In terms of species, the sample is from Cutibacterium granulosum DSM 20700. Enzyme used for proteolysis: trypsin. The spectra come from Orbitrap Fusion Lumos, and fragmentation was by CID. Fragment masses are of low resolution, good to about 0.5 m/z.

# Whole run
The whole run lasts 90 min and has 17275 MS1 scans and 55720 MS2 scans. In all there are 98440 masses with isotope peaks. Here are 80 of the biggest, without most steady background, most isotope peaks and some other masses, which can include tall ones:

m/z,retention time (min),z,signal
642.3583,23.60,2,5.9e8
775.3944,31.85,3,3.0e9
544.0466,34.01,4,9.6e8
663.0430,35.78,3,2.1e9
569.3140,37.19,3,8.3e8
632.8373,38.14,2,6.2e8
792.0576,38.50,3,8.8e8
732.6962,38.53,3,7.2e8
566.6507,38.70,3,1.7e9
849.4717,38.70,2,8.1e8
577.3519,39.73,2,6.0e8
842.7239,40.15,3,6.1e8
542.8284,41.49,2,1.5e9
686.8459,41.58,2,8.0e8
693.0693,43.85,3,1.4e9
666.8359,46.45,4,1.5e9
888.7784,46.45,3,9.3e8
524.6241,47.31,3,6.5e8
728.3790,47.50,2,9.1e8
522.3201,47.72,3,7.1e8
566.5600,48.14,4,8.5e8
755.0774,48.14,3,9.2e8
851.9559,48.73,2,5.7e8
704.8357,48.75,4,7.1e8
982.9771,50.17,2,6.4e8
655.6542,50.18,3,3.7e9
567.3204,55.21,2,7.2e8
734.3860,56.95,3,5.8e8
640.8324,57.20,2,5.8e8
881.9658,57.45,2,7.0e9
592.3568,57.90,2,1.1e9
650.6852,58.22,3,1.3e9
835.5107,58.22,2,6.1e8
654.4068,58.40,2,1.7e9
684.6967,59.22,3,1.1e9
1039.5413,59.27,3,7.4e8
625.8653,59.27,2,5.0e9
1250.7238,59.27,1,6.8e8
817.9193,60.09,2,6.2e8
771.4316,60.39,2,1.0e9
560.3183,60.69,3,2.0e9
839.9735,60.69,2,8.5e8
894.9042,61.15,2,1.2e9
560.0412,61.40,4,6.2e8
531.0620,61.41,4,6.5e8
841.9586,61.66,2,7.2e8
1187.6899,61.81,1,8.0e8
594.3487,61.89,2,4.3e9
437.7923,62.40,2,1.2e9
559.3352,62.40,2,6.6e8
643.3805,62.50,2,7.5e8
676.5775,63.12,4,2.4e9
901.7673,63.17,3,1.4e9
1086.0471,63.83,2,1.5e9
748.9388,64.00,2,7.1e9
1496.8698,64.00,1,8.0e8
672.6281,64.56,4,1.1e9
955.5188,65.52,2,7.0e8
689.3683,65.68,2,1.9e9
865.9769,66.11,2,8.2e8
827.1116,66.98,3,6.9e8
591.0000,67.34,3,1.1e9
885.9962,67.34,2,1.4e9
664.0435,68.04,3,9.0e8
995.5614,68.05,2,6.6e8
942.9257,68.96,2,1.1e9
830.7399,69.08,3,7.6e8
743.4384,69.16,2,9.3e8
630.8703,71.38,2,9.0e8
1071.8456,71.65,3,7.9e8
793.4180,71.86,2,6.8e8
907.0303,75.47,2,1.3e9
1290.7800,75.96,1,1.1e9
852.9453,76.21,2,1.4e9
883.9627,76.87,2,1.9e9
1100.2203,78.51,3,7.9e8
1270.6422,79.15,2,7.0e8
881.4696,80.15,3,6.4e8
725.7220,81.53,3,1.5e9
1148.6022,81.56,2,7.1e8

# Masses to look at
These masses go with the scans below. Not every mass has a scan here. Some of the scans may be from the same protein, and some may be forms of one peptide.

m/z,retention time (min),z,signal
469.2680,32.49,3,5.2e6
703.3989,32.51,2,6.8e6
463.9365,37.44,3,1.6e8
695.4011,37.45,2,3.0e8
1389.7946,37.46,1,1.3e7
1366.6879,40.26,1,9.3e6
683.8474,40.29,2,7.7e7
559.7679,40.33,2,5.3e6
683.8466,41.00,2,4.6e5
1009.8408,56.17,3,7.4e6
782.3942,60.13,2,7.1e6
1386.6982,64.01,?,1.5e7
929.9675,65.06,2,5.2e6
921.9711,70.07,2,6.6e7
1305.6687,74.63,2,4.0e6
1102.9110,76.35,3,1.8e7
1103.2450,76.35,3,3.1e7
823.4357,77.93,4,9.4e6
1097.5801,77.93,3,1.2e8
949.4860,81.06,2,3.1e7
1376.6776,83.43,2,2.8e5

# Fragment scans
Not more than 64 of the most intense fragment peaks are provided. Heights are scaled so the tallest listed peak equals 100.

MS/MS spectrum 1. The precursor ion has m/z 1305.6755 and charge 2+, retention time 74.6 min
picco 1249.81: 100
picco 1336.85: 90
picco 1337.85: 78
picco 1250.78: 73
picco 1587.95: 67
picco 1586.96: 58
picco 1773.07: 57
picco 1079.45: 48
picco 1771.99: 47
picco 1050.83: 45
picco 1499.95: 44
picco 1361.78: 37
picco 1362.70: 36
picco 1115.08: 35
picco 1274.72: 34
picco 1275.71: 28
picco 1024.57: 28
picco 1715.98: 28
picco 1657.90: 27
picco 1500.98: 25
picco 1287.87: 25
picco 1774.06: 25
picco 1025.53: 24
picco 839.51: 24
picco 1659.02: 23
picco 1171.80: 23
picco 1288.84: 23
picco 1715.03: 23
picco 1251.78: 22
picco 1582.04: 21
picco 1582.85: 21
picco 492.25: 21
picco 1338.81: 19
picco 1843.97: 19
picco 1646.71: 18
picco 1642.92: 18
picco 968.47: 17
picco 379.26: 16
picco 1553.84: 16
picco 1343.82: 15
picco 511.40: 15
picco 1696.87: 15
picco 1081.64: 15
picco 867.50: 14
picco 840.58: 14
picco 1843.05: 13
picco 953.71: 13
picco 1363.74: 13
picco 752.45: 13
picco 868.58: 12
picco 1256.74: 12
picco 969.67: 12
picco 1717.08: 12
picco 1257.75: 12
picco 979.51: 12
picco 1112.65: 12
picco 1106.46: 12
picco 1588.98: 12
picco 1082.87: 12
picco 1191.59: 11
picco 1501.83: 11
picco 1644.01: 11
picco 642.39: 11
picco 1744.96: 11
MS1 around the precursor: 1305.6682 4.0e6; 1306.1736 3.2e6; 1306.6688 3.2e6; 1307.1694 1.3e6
Peak assignments:
* 379.26 = y3
* 492.25 = y4
* 511.40 = b6
* 752.45 = y6
* 839.51 = b9
* 840.58 = b9 13C
* 867.50 = y7
* 953.71 = b11
* 968.47 = y8
* 969.67 = y8 13C
* 1024.57 = b12
* 1050.83 = y20++
* 1079.45 = y21++
* 1081.64 = y9
* 1249.81 = y11
* 1250.78 = y11 13C
* 1256.74 = b14-H2O
* 1257.75 = b14-H2O 13C
* 1274.72 = b14
* 1275.71 = b14 13C
* 1336.85 = y12
* 1337.85 = y12 13C
* 1343.82 = b15-H2O
* 1361.78 = b15
* 1362.70 = b15 13C
* 1499.95 = y13
* 1500.98 = y13 13C
* 1586.96 = y14
* 1587.95 = y14 13C
* 1642.92 = b18
* 1644.01 = b18 13C
* 1657.90 = y15
* 1659.02 = y15 13C
* 1715.03 = y16
* 1715.98 = a19
* 1771.99 = y17
* 1773.07 = y17 13C
* 1843.05 = y18
* 1843.97 = y18 13C
Peptide call: VAVIAGPC(+57.02)AGGASYSPALTDFIIMTK (0.99)
Protein: Methylmalonyl-CoA carboxyltransferase (H641_04588, U1EZ43)

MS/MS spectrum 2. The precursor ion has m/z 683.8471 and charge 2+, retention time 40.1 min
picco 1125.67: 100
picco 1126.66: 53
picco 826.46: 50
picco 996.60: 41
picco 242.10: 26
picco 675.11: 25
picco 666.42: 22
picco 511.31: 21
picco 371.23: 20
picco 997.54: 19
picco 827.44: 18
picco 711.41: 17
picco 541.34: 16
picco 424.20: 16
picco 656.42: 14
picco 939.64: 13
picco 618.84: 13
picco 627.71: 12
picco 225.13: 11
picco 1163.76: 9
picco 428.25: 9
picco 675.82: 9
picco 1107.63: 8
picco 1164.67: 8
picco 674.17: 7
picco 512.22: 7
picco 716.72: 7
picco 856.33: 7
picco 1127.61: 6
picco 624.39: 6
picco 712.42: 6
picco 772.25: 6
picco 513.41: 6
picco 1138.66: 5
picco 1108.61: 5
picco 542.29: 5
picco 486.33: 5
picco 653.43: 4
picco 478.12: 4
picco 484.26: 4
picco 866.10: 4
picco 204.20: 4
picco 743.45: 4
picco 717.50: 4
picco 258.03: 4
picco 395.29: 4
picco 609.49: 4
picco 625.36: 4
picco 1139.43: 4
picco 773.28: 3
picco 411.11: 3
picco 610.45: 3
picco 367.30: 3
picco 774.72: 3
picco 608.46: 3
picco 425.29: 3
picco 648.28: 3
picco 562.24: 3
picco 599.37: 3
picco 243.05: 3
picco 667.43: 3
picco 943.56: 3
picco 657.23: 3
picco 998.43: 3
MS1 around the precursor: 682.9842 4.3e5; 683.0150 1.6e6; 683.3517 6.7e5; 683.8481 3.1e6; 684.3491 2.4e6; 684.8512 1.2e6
Peak assignments:
* 204.20 = y2
* 225.13 = b2-NH3
* 242.10 = b2
* 367.30 = y3
* 371.23 = b3
* 424.20 = y4
* 425.29 = y4 13C
* 428.25 = b4
* 511.31 = y5
* 512.22 = y5 13C
* 541.34 = b5
* 542.29 = b5 13C
* 624.39 = y6
* 627.71 = y12++
* 656.42 = b6
* 657.23 = b6 13C
* 675.11 = prec-H2O++
* 711.41 = y7
* 712.42 = y7 13C
* 743.45 = b7
* 826.46 = y8
* 827.44 = y8 13C
* 939.64 = y9
* 943.56 = b9
* 996.60 = y10
* 997.54 = y10 13C
* 1107.63 = y11-H2O
* 1125.67 = y11
* 1126.66 = y11 13C
* 1163.76 = b11
* 1164.67 = b11 13C
Peptide call: IQEGIDSLSGYGK (0.99)
Protein: Methylmalonyl-CoA carboxyltransferase (H641_04588, U1EZ43)

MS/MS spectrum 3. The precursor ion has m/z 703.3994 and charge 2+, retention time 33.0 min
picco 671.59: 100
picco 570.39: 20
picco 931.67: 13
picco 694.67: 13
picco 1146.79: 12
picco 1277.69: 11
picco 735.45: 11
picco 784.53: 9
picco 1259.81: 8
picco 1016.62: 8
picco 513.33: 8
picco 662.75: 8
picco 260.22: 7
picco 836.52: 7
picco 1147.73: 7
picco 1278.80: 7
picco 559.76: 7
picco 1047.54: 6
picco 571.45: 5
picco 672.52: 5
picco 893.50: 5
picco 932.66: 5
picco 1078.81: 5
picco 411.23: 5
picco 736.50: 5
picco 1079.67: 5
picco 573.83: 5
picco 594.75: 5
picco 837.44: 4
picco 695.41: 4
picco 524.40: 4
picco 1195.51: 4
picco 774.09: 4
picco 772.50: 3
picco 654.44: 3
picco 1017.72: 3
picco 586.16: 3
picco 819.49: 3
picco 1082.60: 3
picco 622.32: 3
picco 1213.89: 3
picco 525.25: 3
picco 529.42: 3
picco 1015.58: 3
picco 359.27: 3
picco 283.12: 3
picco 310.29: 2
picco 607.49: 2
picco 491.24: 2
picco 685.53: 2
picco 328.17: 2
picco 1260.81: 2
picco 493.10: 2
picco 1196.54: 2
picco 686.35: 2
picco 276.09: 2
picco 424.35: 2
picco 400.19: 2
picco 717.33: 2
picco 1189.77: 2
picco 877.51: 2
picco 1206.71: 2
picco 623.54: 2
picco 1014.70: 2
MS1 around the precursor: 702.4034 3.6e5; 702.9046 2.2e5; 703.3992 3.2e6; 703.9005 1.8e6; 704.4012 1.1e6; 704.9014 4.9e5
Peak assignments:
* 260.22 = y2
* 310.29 = b3-H2O
* 328.17 = b3
* 359.27 = y3
* 513.33 = y5
* 570.39 = y6
* 571.45 = y6 13C
* 622.32 = b5
* 654.44 = y7-NH3
* 671.59 = y7
* 672.52 = y7 13C
* 694.67 = prec-H2O++
* 717.33 = b6-H2O
* 735.45 = b6
* 736.50 = b6 13C
* 784.53 = y8
* 819.49 = b7-NH3
* 836.52 = b7
* 837.44 = b7 13C
* 893.50 = b8
* 931.67 = y9
* 932.66 = y9 13C
* 1047.54 = b10
* 1146.79 = b11
* 1147.73 = b11 13C
* 1189.77 = y11-NH3
* 1206.71 = y11
* 1277.69 = y12
* 1278.80 = y12 13C
Peptide call: KAQM(+15.99)FITGPGVIK (0.99)
Protein: Methylmalonyl-CoA carboxyltransferase (H641_04588, U1EZ43)

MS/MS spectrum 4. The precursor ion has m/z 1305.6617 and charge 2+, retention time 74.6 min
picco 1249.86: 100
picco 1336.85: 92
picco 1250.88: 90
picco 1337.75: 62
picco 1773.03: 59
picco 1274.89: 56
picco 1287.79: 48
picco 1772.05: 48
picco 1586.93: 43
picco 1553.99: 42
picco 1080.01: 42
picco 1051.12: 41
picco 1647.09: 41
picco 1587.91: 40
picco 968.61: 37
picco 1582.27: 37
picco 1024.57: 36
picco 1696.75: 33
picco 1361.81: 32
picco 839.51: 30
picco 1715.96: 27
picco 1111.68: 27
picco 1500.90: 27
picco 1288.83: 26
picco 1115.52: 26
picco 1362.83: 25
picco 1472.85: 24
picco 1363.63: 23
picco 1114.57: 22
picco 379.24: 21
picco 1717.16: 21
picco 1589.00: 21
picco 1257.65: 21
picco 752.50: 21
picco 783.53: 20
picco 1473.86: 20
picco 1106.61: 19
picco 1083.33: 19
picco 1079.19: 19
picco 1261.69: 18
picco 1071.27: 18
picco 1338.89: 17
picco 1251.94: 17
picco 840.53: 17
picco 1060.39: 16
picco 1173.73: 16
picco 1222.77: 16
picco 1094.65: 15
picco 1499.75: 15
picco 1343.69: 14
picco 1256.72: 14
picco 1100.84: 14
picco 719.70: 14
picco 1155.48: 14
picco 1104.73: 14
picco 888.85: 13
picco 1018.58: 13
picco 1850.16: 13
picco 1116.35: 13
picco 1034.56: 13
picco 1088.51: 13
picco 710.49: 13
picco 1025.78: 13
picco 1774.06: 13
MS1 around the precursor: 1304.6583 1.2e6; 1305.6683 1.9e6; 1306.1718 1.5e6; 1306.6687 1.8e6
The same precursor as scan 1 and at about the same time. Recurring here: scan 1's y6, y8, y11, y12, y13, y14, y17 and y21++.
Peak assignments:
* 379.24 = y3
* 752.50 = y6
* 839.51 = b9
* 840.53 = b9 13C
* 968.61 = y8
* 1024.57 = b12
* 1079.19 = y21++
* 1111.68 = b13
* 1114.57 = y22++
* 1249.86 = y11
* 1250.88 = y11 13C
* 1256.72 = b14-H2O
* 1336.85 = y12
* 1337.75 = y12 13C
* 1343.69 = b15-H2O
* 1361.81 = b15
* 1362.83 = b15 13C
* 1499.75 = y13
* 1586.93 = y14
* 1587.91 = y14 13C
* 1715.96 = a19
* 1772.05 = y17
* 1773.03 = y17 13C
Peptide call: VAVIAGPC(+57.02)AGGASYSPALTDFIIMTK (0.90)
Protein: Methylmalonyl-CoA carboxyltransferase (H641_04588, U1EZ43)

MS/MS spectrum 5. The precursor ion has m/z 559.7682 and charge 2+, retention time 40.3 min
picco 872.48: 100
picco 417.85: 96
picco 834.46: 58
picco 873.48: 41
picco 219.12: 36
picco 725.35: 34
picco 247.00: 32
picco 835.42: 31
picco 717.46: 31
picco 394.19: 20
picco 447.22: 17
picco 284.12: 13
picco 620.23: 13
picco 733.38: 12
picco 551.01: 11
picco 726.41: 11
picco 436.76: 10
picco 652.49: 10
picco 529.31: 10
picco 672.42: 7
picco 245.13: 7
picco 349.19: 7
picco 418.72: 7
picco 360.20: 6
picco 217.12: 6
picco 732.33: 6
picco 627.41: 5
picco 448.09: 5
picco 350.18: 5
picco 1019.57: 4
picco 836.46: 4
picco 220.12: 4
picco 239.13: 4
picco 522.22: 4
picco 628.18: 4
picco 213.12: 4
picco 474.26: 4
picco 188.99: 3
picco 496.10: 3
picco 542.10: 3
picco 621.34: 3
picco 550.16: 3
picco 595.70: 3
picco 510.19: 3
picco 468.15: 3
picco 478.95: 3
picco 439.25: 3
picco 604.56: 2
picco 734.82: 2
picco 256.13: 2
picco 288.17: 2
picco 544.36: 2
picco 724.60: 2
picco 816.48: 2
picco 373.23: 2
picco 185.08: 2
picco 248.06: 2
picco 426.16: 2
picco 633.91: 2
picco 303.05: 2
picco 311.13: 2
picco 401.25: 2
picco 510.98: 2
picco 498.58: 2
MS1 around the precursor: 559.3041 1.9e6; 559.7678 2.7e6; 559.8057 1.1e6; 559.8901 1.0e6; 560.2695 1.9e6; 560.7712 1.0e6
Peak assignments:
* 219.12 = a2
* 247.00 = b2
* 303.05 = y3
* 360.20 = y4
* 394.19 = b3
* 436.76 = y8++
* 447.22 = y5
* 448.09 = y5 13C
* 529.31 = a4
* 544.36 = y6-H2O
* 551.01 = prec-H2O++
* 672.42 = b5
* 725.35 = y7
* 726.41 = y7 13C
* 816.48 = b7
* 872.48 = y8
* 1019.57 = y9
Peptide call: VFFYDSGGAR (0.99)
Protein: Methylmalonyl-CoA carboxyltransferase (H641_04588, U1EZ43)

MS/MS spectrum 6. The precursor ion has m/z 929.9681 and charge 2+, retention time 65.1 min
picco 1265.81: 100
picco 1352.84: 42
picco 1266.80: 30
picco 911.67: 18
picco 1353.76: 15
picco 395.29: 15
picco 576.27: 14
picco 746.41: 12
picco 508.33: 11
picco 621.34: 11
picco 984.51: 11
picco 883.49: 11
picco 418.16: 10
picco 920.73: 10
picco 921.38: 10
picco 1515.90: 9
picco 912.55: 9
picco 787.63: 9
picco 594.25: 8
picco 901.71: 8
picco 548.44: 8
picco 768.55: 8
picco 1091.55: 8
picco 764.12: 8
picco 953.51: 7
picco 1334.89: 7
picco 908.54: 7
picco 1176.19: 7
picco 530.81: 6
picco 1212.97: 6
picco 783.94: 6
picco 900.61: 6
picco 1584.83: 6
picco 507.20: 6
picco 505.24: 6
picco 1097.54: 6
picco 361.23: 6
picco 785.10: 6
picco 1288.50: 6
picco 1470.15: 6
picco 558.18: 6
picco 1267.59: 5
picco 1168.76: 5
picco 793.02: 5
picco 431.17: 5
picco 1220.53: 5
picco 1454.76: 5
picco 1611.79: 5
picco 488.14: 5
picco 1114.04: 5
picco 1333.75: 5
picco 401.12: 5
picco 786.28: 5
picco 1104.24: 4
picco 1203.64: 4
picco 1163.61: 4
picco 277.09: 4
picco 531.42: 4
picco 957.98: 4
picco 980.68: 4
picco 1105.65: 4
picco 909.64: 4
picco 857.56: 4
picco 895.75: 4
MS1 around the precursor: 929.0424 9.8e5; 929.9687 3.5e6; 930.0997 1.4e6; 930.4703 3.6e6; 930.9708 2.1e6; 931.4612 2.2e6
Peak assignments:
* 395.29 = y3
* 507.20 = b6
* 508.33 = y4
* 576.27 = b7-H2O
* 594.25 = b7
* 621.34 = y5
* 768.55 = y6
* 857.56 = b10-H2O
* 883.49 = y7
* 920.73 = prec-H2O++
* 984.51 = y8
* 1091.55 = b12
* 1097.54 = y9
* 1168.76 = y10
* 1220.53 = b13-H2O
* 1265.81 = y11
* 1266.80 = y11 13C
* 1333.75 = b14-H2O
* 1334.89 = y12-H2O
* 1352.84 = y12
* 1353.76 = y12 13C
* 1515.90 = y13
* 1584.83 = y14-H2O
* 1611.79 = b16
Peptide call: AGGASYSPALTDFIIM(+15.99)TK (0.99)
Protein: Methylmalonyl-CoA carboxyltransferase (H641_04588, U1EZ43)

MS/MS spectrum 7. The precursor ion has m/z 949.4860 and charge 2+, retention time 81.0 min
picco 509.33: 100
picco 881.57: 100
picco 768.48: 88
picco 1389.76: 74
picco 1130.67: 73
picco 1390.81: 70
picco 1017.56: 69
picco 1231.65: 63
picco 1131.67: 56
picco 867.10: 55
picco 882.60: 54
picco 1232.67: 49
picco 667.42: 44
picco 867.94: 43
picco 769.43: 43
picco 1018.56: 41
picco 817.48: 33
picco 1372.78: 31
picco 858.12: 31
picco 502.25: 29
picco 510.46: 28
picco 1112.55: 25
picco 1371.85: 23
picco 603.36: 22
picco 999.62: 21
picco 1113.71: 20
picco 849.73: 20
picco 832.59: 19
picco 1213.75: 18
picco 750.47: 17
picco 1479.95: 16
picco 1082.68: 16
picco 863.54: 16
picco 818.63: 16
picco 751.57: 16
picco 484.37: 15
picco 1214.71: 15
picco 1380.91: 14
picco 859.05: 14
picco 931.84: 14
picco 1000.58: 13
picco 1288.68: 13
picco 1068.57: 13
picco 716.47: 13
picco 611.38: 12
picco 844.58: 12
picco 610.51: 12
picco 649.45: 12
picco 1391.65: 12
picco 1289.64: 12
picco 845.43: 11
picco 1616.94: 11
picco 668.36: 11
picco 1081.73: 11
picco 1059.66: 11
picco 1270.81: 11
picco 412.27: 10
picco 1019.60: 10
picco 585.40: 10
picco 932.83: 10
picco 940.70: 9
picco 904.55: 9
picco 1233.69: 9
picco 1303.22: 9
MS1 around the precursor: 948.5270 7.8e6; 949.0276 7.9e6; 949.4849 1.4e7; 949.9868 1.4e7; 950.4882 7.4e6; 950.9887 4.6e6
Peak assignments:
* 412.27 = y3
* 509.33 = y4
* 510.46 = y4 13C
* 610.51 = y5
* 649.45 = y6-H2O
* 667.42 = y6
* 668.36 = y6 13C
* 750.47 = y7-H2O
* 768.48 = y7
* 769.43 = y7 13C
* 817.48 = b7
* 818.63 = b7 13C
* 863.54 = y8-H2O
* 881.57 = y8
* 882.60 = y8 13C
* 904.55 = b8
* 940.70 = prec-H2O++
* 999.62 = b9-H2O
* 1017.56 = b9
* 1018.56 = b9 13C
* 1081.73 = y10
* 1112.55 = b10-H2O
* 1113.71 = b10-H2O 13C
* 1130.67 = b10
* 1131.67 = b10 13C
* 1213.75 = b11-H2O
* 1231.65 = b11
* 1232.67 = b11 13C
* 1288.68 = b12
* 1289.64 = b12 13C
* 1372.78 = b13-NH3
* 1389.76 = b13
* 1390.81 = b13 13C
* 1616.94 = b15-NH3
Peptide call: VVETMEQSLLTGTPFVF (0.99)
Protein: Methylmalonyl-CoA carboxyltransferase (H641_04588, U1EZ43)

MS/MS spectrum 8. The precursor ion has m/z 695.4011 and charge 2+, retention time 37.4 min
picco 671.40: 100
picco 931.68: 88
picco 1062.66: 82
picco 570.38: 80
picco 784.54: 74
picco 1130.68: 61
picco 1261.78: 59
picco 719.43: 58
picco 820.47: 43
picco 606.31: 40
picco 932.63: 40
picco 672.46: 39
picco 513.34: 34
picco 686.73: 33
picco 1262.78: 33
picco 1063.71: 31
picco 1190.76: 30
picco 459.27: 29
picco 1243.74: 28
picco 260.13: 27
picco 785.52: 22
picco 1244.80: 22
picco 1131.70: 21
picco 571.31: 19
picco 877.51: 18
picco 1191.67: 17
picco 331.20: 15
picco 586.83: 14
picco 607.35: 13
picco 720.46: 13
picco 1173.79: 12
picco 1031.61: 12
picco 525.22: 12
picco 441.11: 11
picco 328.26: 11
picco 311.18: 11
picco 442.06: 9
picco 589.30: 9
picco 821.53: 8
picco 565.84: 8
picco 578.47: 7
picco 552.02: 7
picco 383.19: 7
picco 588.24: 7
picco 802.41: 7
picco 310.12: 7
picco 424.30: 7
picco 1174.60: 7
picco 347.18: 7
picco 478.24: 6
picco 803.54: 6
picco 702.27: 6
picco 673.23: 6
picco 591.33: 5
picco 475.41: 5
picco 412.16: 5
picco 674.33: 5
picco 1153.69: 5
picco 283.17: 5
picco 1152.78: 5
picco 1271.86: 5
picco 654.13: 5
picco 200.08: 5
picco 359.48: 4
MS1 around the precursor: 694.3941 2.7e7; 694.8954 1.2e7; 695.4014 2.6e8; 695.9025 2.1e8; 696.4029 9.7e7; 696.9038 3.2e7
Relative to scan 3, this peptide measures about 16.00 Da lighter. The peaks in common include that scan's b3, y2, y3, y5, y6, y7, y8 and y9. Shifted by that mass: that scan's b5 to 606.31, b6 to 719.43, b7 to 820.47, b8 to 877.51, b10 to 1031.61.
Peak assignments:
* 200.08 = b2
* 260.13 = y2
* 310.12 = b3-H2O
* 311.18 = b3-NH3
* 328.26 = b3
* 359.48 = y3
* 459.27 = b4
* 513.34 = y5
* 565.84 = b11++
* 570.38 = y6
* 571.31 = y6 13C
* 578.47 = a5
* 586.83 = y11-H2O++
* 588.24 = b5-H2O
* 589.30 = b5-NH3
* 606.31 = b5
* 607.35 = b5 13C
* 671.40 = y7
* 672.46 = y7 13C
* 686.73 = prec-H2O++
* 702.27 = b6-NH3
* 719.43 = b6
* 720.46 = b6 13C
* 784.54 = y8
* 785.52 = y8 13C
* 802.41 = b7-H2O
* 820.47 = b7
* 821.53 = b7 13C
* 877.51 = b8
* 931.68 = y9
* 932.63 = y9 13C
* 1031.61 = b10
* 1062.66 = y10
* 1063.71 = y10 13C
* 1130.68 = b11
* 1131.70 = b11 13C
* 1190.76 = y11
* 1191.67 = y11 13C
* 1243.74 = b12
* 1244.80 = b12 13C
* 1261.78 = y12
* 1262.78 = y12 13C
Peptide call: KAQMFITGPGVIK (0.99)
Protein: Methylmalonyl-CoA carboxyltransferase (H641_04588, U1EZ43)

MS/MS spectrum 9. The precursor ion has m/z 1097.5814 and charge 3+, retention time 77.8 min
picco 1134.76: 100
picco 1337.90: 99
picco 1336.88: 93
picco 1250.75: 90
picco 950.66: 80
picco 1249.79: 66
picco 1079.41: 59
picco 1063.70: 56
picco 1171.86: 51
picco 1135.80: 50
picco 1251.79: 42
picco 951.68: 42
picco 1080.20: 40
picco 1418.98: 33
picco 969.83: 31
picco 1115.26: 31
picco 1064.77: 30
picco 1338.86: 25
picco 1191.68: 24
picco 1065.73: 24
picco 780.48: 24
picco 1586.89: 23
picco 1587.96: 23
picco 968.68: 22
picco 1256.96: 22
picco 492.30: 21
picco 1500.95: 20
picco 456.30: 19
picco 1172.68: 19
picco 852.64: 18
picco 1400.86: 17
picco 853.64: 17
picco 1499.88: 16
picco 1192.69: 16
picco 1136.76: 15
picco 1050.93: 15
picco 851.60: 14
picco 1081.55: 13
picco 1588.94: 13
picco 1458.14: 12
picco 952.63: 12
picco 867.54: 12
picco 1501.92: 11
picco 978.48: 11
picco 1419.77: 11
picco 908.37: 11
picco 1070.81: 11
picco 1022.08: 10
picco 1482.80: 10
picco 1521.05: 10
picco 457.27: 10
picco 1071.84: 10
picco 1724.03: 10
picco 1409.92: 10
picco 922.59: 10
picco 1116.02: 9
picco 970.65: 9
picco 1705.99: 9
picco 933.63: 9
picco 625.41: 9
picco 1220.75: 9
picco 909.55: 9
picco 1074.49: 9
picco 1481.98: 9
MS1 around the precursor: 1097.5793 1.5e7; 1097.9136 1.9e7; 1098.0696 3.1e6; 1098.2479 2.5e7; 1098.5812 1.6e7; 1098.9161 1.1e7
Against scan 1, the neutral mass is about 680.39 Da heavier. Shared peaks include scan 1's y8, y9, y11, y12, y13, y14, y20++ and y21++. Shifted by that mass: scan 1's b6 to 1191.68 (b13 here).
Peak assignments:
* 456.30 = b5
* 492.30 = y4
* 625.41 = y11++
* 780.48 = b8
* 851.60 = b9
* 867.54 = y7
* 933.63 = b10-NH3
* 950.66 = b10
* 951.68 = b10 13C
* 968.68 = y8
* 1050.93 = y20++
* 1063.70 = b11
* 1064.77 = b11 13C
* 1079.41 = y21++
* 1081.55 = y9
* 1134.76 = b12
* 1135.80 = b12 13C
* 1191.68 = b13
* 1192.69 = b13 13C
* 1220.75 = y24++
* 1249.79 = y11
* 1336.88 = y12
* 1482.80 = y13-NH3
* 1499.88 = y13
* 1586.89 = y14
* 1587.96 = y14 13C
Peptide call: LSGVVPQVAVIAGPC(+57.02)AGGASYSPALTDFIIMTK (0.99)
Protein: Methylmalonyl-CoA carboxyltransferase (H641_04588, U1EZ43)

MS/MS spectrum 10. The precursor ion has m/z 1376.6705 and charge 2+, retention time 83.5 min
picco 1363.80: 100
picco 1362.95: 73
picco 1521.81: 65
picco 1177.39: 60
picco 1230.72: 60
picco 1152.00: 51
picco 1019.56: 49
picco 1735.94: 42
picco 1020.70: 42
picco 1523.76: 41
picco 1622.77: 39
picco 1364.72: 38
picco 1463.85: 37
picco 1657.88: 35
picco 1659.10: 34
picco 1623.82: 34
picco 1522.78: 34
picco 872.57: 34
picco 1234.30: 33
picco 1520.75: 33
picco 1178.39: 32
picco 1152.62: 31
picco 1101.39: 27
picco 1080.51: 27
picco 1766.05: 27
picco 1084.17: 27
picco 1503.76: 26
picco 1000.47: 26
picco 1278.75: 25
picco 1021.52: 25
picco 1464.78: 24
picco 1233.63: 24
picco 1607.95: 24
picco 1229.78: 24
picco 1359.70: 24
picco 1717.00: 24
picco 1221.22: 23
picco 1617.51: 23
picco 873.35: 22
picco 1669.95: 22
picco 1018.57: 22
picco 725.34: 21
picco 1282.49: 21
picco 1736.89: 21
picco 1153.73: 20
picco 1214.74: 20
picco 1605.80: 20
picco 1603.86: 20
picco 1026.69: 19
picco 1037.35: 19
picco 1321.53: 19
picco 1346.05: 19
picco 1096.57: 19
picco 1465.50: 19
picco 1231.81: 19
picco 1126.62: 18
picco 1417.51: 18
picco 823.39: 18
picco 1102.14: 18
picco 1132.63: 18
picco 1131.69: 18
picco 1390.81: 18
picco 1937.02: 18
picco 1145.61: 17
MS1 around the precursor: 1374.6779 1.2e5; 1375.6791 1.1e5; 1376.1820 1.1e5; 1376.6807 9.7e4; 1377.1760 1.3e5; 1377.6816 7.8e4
Peak assignments: no assignments
Peptide call: unassigned

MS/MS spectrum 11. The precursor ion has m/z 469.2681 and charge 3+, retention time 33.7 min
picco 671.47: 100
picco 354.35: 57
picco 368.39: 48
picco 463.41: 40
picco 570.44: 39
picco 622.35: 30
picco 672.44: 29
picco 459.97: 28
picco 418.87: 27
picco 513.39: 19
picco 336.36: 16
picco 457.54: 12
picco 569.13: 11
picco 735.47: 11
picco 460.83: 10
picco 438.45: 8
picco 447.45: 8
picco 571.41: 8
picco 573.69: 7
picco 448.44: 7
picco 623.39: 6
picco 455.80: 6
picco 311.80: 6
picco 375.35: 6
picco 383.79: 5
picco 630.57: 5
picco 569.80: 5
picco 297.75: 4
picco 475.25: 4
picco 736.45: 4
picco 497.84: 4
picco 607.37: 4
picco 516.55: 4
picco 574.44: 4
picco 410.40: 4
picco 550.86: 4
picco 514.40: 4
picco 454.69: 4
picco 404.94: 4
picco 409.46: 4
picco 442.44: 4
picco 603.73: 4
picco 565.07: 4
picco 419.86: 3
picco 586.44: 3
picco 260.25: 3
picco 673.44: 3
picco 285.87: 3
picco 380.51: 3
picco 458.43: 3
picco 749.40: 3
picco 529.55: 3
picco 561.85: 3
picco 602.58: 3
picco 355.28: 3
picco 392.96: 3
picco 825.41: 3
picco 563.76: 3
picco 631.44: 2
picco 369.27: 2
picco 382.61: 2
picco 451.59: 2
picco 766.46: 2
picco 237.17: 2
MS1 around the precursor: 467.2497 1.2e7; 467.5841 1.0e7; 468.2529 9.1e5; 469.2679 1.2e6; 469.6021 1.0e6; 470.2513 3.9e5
The same neutral mass as scan 3, in a different charge state. Recurring here: that scan's b5, b6, y2, y5, y6 and y7.
Peak assignments:
* 260.25 = y2
* 336.36 = y7++
* 368.39 = b6++
* 418.87 = b7++
* 438.45 = b8-H2O++
* 457.54 = y9-H2O++
* 463.41 = prec-H2O+++
* 475.25 = b4
* 513.39 = y5
* 514.40 = y5 13C
* 570.44 = y6
* 571.41 = y6 13C
* 622.35 = b5
* 623.39 = b5 13C
* 671.47 = y7
* 672.44 = y7 13C
* 735.47 = b6
* 736.45 = b6 13C
Peptide call: KAQM(+15.99)FITGPGVIK (0.99)
Protein: Methylmalonyl-CoA carboxyltransferase (H641_04588, U1EZ43)

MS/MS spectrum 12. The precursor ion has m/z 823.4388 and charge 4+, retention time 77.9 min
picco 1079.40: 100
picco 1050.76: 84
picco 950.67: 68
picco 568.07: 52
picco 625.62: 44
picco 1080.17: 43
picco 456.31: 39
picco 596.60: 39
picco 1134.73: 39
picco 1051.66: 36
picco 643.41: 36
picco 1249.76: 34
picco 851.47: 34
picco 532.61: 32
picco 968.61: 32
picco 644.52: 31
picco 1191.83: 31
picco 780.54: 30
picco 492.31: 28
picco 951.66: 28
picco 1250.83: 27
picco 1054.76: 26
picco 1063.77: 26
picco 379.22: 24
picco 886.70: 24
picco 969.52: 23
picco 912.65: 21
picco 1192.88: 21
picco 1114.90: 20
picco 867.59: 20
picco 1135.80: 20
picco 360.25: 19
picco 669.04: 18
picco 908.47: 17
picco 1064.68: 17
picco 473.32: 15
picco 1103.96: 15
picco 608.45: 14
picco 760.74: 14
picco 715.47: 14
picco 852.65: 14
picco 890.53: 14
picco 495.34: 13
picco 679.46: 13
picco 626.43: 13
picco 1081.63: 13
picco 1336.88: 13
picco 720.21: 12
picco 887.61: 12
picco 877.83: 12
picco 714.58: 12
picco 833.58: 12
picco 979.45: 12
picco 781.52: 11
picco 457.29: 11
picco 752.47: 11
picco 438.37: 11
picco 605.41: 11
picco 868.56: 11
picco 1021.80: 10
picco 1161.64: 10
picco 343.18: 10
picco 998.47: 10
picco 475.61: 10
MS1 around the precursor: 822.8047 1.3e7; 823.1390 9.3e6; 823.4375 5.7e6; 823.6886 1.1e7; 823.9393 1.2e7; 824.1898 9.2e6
The same neutral mass as scan 9, at another charge and at about the same time. Recurring here: scan 9's y7, y8, y9, y11, y11++, y12, y20++ and y21++.
Peak assignments:
* 379.22 = y3
* 438.37 = b5-H2O
* 456.31 = b5
* 457.29 = b5 13C
* 492.31 = y4
* 568.07 = b12++
* 596.60 = b13++
* 605.41 = y5
* 625.62 = y11++
* 669.04 = y12++
* 752.47 = y6
* 760.74 = b16++
* 780.54 = b8
* 781.52 = b8 13C
* 833.58 = b9-H2O
* 851.47 = b9
* 852.65 = b9 13C
* 867.59 = y7
* 868.56 = y7 13C
* 886.70 = y17++
* 950.67 = b10
* 951.66 = b10 13C
* 968.61 = y8
* 969.52 = y8 13C
* 1021.80 = b22++
* 1050.76 = y20++
* 1063.77 = b11
* 1079.40 = y21++
* 1081.63 = y9
* 1114.90 = y22++
* 1134.73 = b12
* 1135.80 = b12 13C
* 1191.83 = b13
* 1192.88 = b13 13C
* 1249.76 = y11
* 1250.83 = y11 13C
* 1336.88 = y12
Peptide call: LSGVVPQVAVIAGPC(+57.02)AGGASYSPALTDFIIMTK (0.99)
Protein: Methylmalonyl-CoA carboxyltransferase (H641_04588, U1EZ43)

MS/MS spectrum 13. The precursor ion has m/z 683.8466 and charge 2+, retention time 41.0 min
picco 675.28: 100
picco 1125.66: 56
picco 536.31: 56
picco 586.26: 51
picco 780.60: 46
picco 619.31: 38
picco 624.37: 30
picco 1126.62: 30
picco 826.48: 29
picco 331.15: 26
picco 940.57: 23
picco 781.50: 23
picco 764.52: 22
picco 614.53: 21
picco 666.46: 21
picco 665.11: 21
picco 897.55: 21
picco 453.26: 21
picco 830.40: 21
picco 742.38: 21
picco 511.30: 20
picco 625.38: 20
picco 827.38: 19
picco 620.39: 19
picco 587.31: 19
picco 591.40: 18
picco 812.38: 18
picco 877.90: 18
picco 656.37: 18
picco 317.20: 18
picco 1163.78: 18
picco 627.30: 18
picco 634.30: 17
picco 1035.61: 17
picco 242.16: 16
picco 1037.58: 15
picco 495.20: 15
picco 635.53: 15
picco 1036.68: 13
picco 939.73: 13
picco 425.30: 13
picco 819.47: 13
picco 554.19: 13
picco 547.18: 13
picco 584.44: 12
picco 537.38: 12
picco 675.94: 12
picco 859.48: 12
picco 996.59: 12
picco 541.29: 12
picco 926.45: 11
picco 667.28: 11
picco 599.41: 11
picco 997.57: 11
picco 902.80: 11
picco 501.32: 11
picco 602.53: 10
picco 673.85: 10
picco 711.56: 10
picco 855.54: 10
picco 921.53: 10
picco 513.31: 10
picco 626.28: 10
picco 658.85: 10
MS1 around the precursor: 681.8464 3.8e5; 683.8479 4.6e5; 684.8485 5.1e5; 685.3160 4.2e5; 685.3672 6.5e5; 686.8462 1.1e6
The same precursor as scan 2. Shared peaks include scan 2's b11, y5, y6, y7, y8, y9, y10 and y11.
Peak assignments:
* 242.16 = b2
* 511.30 = y5
* 513.31 = a5
* 541.29 = b5
* 624.37 = y6
* 656.37 = b6
* 675.28 = prec-H2O++
* 711.56 = y7
* 826.48 = y8
* 827.38 = y8 13C
* 921.53 = y9-H2O
* 926.45 = b9-NH3
* 939.73 = y9
* 996.59 = y10
* 1125.66 = y11
* 1126.62 = y11 13C
* 1163.78 = b11
Peptide call: IQEGIDSLSGYGK (0.99)
Protein: Methylmalonyl-CoA carboxyltransferase (H641_04588, U1EZ43)

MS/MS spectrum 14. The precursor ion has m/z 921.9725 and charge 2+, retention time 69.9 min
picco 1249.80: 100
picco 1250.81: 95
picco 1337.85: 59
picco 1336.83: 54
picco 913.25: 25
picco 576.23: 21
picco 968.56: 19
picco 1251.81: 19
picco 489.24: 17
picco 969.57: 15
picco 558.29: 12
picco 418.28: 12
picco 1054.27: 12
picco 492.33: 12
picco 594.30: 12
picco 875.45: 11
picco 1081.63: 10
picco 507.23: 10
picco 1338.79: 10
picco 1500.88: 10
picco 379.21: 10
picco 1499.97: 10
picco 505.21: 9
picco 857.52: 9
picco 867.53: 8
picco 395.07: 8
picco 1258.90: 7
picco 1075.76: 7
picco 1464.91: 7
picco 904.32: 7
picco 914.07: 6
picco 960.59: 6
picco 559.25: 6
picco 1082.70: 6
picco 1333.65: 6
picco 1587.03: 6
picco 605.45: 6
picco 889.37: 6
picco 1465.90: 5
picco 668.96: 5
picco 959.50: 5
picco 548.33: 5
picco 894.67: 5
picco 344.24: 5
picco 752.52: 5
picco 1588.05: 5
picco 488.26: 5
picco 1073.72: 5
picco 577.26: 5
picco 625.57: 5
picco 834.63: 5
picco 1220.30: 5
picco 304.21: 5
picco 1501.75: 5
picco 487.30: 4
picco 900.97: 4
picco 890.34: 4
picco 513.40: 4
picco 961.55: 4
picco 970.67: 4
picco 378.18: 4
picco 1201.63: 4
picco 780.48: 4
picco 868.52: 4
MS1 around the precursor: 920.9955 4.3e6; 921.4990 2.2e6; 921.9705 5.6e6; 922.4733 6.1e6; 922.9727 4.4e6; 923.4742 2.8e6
Against scan 6, this peptide measures about 15.99 Da lighter. The peaks in common include that scan's b6 and b7. Moved by the same mass: scan 6's y3 to 379.21, y4 to 492.33, y5 to 605.45, y6 to 752.52, y7 to 867.53.
Peak assignments:
* 344.24 = b5
* 379.21 = y3
* 489.24 = b6-H2O
* 492.33 = y4
* 507.23 = b6
* 576.23 = b7-H2O
* 577.26 = b7-H2O 13C
* 594.30 = b7
* 605.45 = y5
* 625.57 = y11++
* 668.96 = y12++
* 752.52 = y6
* 857.52 = b10-H2O
* 867.53 = y7
* 868.52 = y7 13C
* 875.45 = b10
* 913.25 = prec-H2O++
* 959.50 = b11-NH3
* 968.56 = y8
* 969.57 = y8 13C
* 1081.63 = y9
* 1082.70 = y9 13C
* 1249.80 = y11
* 1250.81 = y11 13C
* 1333.65 = b14-H2O
* 1336.83 = y12
* 1464.91 = b15
* 1465.90 = b15 13C
* 1499.97 = y13
* 1500.88 = y13 13C
Peptide call: AGGASYSPALTDFIIMTK (0.99)
Protein: Methylmalonyl-CoA carboxyltransferase (H641_04588, U1EZ43)

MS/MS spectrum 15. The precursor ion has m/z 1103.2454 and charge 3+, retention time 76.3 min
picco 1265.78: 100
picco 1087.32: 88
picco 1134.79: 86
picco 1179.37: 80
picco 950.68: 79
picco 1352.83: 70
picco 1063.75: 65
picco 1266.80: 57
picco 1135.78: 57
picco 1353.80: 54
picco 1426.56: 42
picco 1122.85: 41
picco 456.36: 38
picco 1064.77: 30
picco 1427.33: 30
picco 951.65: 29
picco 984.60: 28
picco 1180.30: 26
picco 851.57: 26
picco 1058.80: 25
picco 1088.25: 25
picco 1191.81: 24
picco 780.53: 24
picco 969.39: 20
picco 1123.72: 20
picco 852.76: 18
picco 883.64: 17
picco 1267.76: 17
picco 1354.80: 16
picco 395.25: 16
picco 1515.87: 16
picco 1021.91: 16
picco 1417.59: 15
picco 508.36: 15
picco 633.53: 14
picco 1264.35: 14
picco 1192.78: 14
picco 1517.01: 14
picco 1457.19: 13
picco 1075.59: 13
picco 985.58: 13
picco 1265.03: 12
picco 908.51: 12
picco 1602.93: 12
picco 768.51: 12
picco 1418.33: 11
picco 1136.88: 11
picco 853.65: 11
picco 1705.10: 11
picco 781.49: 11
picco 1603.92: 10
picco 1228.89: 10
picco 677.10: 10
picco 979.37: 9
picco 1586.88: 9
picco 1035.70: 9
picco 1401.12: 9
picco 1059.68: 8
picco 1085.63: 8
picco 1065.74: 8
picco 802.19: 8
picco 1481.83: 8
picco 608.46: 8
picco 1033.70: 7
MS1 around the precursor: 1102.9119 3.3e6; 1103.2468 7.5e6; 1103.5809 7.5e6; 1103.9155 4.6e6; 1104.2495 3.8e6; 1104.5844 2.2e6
Peak assignments:
* 395.25 = y3
* 456.36 = b5
* 508.36 = y4
* 633.53 = y11++
* 677.10 = y12++
* 768.51 = y6
* 780.53 = b8
* 781.49 = b8 13C
* 802.19 = y14++
* 851.57 = b9
* 883.64 = y7
* 950.68 = b10
* 951.65 = b10 13C
* 984.60 = y8
* 985.58 = y8 13C
* 1021.91 = b22++
* 1035.70 = a11
* 1058.80 = y20++
* 1063.75 = b11
* 1064.77 = b11 13C
* 1087.32 = y21++
* 1122.85 = y22++
* 1134.79 = b12
* 1135.78 = b12 13C
* 1179.37 = y23++
* 1191.81 = b13
* 1192.78 = b13 13C
* 1228.89 = y24++
* 1264.35 = y25++
* 1265.78 = y11
* 1266.80 = y11 13C
* 1352.83 = y12
* 1353.80 = y12 13C
* 1426.56 = y28++
* 1457.19 = b30++
* 1515.87 = y13
* 1517.01 = y13 13C
* 1602.93 = y14
* 1603.92 = y14 13C
* 1705.10 = b19
Peptide call: LSGVVPQVAVIAGPC(+57.02)AGGASYSPALTDFIIM(+15.99)TK picked at isotope +1 (0.98)
Protein: Methylmalonyl-CoA carboxyltransferase (H641_04588, U1EZ43)

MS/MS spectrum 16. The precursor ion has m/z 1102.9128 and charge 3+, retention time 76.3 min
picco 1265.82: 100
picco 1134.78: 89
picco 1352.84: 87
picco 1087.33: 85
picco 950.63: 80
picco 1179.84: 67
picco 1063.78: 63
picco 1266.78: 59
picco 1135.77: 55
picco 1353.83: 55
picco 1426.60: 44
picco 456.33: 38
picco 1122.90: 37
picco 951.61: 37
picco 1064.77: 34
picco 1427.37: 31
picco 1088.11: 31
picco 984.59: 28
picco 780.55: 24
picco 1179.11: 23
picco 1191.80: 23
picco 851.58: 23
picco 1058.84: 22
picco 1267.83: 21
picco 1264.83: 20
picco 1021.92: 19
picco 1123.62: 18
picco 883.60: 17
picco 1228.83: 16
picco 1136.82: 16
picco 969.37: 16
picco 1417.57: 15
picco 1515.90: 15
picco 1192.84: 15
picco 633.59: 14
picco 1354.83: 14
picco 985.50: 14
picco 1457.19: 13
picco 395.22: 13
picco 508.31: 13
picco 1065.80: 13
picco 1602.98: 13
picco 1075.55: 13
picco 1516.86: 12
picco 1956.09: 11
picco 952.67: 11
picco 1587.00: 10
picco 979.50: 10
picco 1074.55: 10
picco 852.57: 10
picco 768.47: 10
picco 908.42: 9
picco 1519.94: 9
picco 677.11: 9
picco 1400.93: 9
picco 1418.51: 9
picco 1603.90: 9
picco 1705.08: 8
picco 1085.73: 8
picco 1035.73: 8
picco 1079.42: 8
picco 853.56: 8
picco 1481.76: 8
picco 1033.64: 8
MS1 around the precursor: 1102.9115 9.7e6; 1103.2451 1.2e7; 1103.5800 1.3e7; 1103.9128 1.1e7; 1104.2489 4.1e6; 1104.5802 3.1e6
Compared with scan 12, this peptide measures about 15.99 Da heavier. Recurring here: scan 12's b5, b8, b9, b10, b11, b12, b13 and b22++. Shifted by that mass: scan 12's y3 to 395.22, y4 to 508.31, y6 to 768.47, y7 to 883.60, y8 to 984.59.
Peak assignments:
* 395.22 = y3
* 456.33 = b5
* 508.31 = y4
* 633.59 = y11++
* 677.11 = y12++
* 768.47 = y6
* 780.55 = b8
* 851.58 = b9
* 852.57 = b9 13C
* 883.60 = y7
* 950.63 = b10
* 951.61 = b10 13C
* 969.37 = b21-H2O++
* 984.59 = y8
* 985.50 = y8 13C
* 1021.92 = b22++
* 1035.73 = a11
* 1058.84 = y20++
* 1063.78 = b11
* 1064.77 = b11 13C
* 1087.33 = y21++
* 1122.90 = y22++
* 1134.78 = b12
* 1135.77 = b12 13C
* 1179.11 = y23++
* 1191.80 = b13
* 1192.84 = b13 13C
* 1228.83 = y24++
* 1265.82 = y11
* 1266.78 = y11 13C
* 1352.84 = y12
* 1353.83 = y12 13C
* 1426.60 = y28++
* 1457.19 = b30++
* 1515.90 = y13
* 1516.86 = y13 13C
* 1519.94 = b16
* 1602.98 = y14
* 1603.90 = y14 13C
* 1705.08 = b19
Peptide call: LSGVVPQVAVIAGPC(+57.02)AGGASYSPALTDFIIM(+15.99)TK (0.99)
Protein: Methylmalonyl-CoA carboxyltransferase (H641_04588, U1EZ43)

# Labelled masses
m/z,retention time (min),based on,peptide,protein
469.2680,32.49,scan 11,KAQM(+15.99)FITGPGVIK,Methylmalonyl-CoA carboxyltransferase (U1EZ43)
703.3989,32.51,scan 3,KAQM(+15.99)FITGPGVIK,Methylmalonyl-CoA carboxyltransferase (U1EZ43)
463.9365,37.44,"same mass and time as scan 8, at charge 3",KAQMFITGPGVIK,Methylmalonyl-CoA carboxyltransferase (U1EZ43)
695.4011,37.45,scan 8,KAQMFITGPGVIK,Methylmalonyl-CoA carboxyltransferase (U1EZ43)
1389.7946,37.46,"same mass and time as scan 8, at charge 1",KAQMFITGPGVIK,Methylmalonyl-CoA carboxyltransferase (U1EZ43)
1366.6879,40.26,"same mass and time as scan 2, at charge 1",IQEGIDSLSGYGK,Methylmalonyl-CoA carboxyltransferase (U1EZ43)
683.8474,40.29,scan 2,IQEGIDSLSGYGK,Methylmalonyl-CoA carboxyltransferase (U1EZ43)
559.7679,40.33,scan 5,VFFYDSGGAR,Methylmalonyl-CoA carboxyltransferase (U1EZ43)
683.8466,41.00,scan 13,IQEGIDSLSGYGK,Methylmalonyl-CoA carboxyltransferase (U1EZ43)
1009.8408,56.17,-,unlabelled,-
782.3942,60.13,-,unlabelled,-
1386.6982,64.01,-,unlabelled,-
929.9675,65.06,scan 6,AGGASYSPALTDFIIM(+15.99)TK,Methylmalonyl-CoA carboxyltransferase (U1EZ43)
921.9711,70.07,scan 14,AGGASYSPALTDFIIMTK,Methylmalonyl-CoA carboxyltransferase (U1EZ43)
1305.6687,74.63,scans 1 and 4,VAVIAGPC(+57.02)AGGASYSPALTDFIIMTK,Methylmalonyl-CoA carboxyltransferase (U1EZ43)
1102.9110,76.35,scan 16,LSGVVPQVAVIAGPC(+57.02)AGGASYSPALTDFIIM(+15.99)TK,Methylmalonyl-CoA carboxyltransferase (U1EZ43)
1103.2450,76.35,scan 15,LSGVVPQVAVIAGPC(+57.02)AGGASYSPALTDFIIM(+15.99)TK picked at isotope +1,Methylmalonyl-CoA carboxyltransferase (U1EZ43)
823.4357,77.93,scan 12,LSGVVPQVAVIAGPC(+57.02)AGGASYSPALTDFIIMTK,Methylmalonyl-CoA carboxyltransferase (U1EZ43)
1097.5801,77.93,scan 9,LSGVVPQVAVIAGPC(+57.02)AGGASYSPALTDFIIMTK,Methylmalonyl-CoA carboxyltransferase (U1EZ43)
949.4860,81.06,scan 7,VVETMEQSLLTGTPFVF,Methylmalonyl-CoA carboxyltransferase (U1EZ43)
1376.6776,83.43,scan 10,unlabelled,-

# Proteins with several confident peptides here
- Scans 1, 2, 3, 4, 5, 6, 7, 8, 9, 11, 12, 13, 14, 15 and 16: 7 peptides of Methylmalonyl-CoA carboxyltransferase (H641_04588, U1EZ43). These scans cover residues 120-157 and 165-210 of its 524 residues.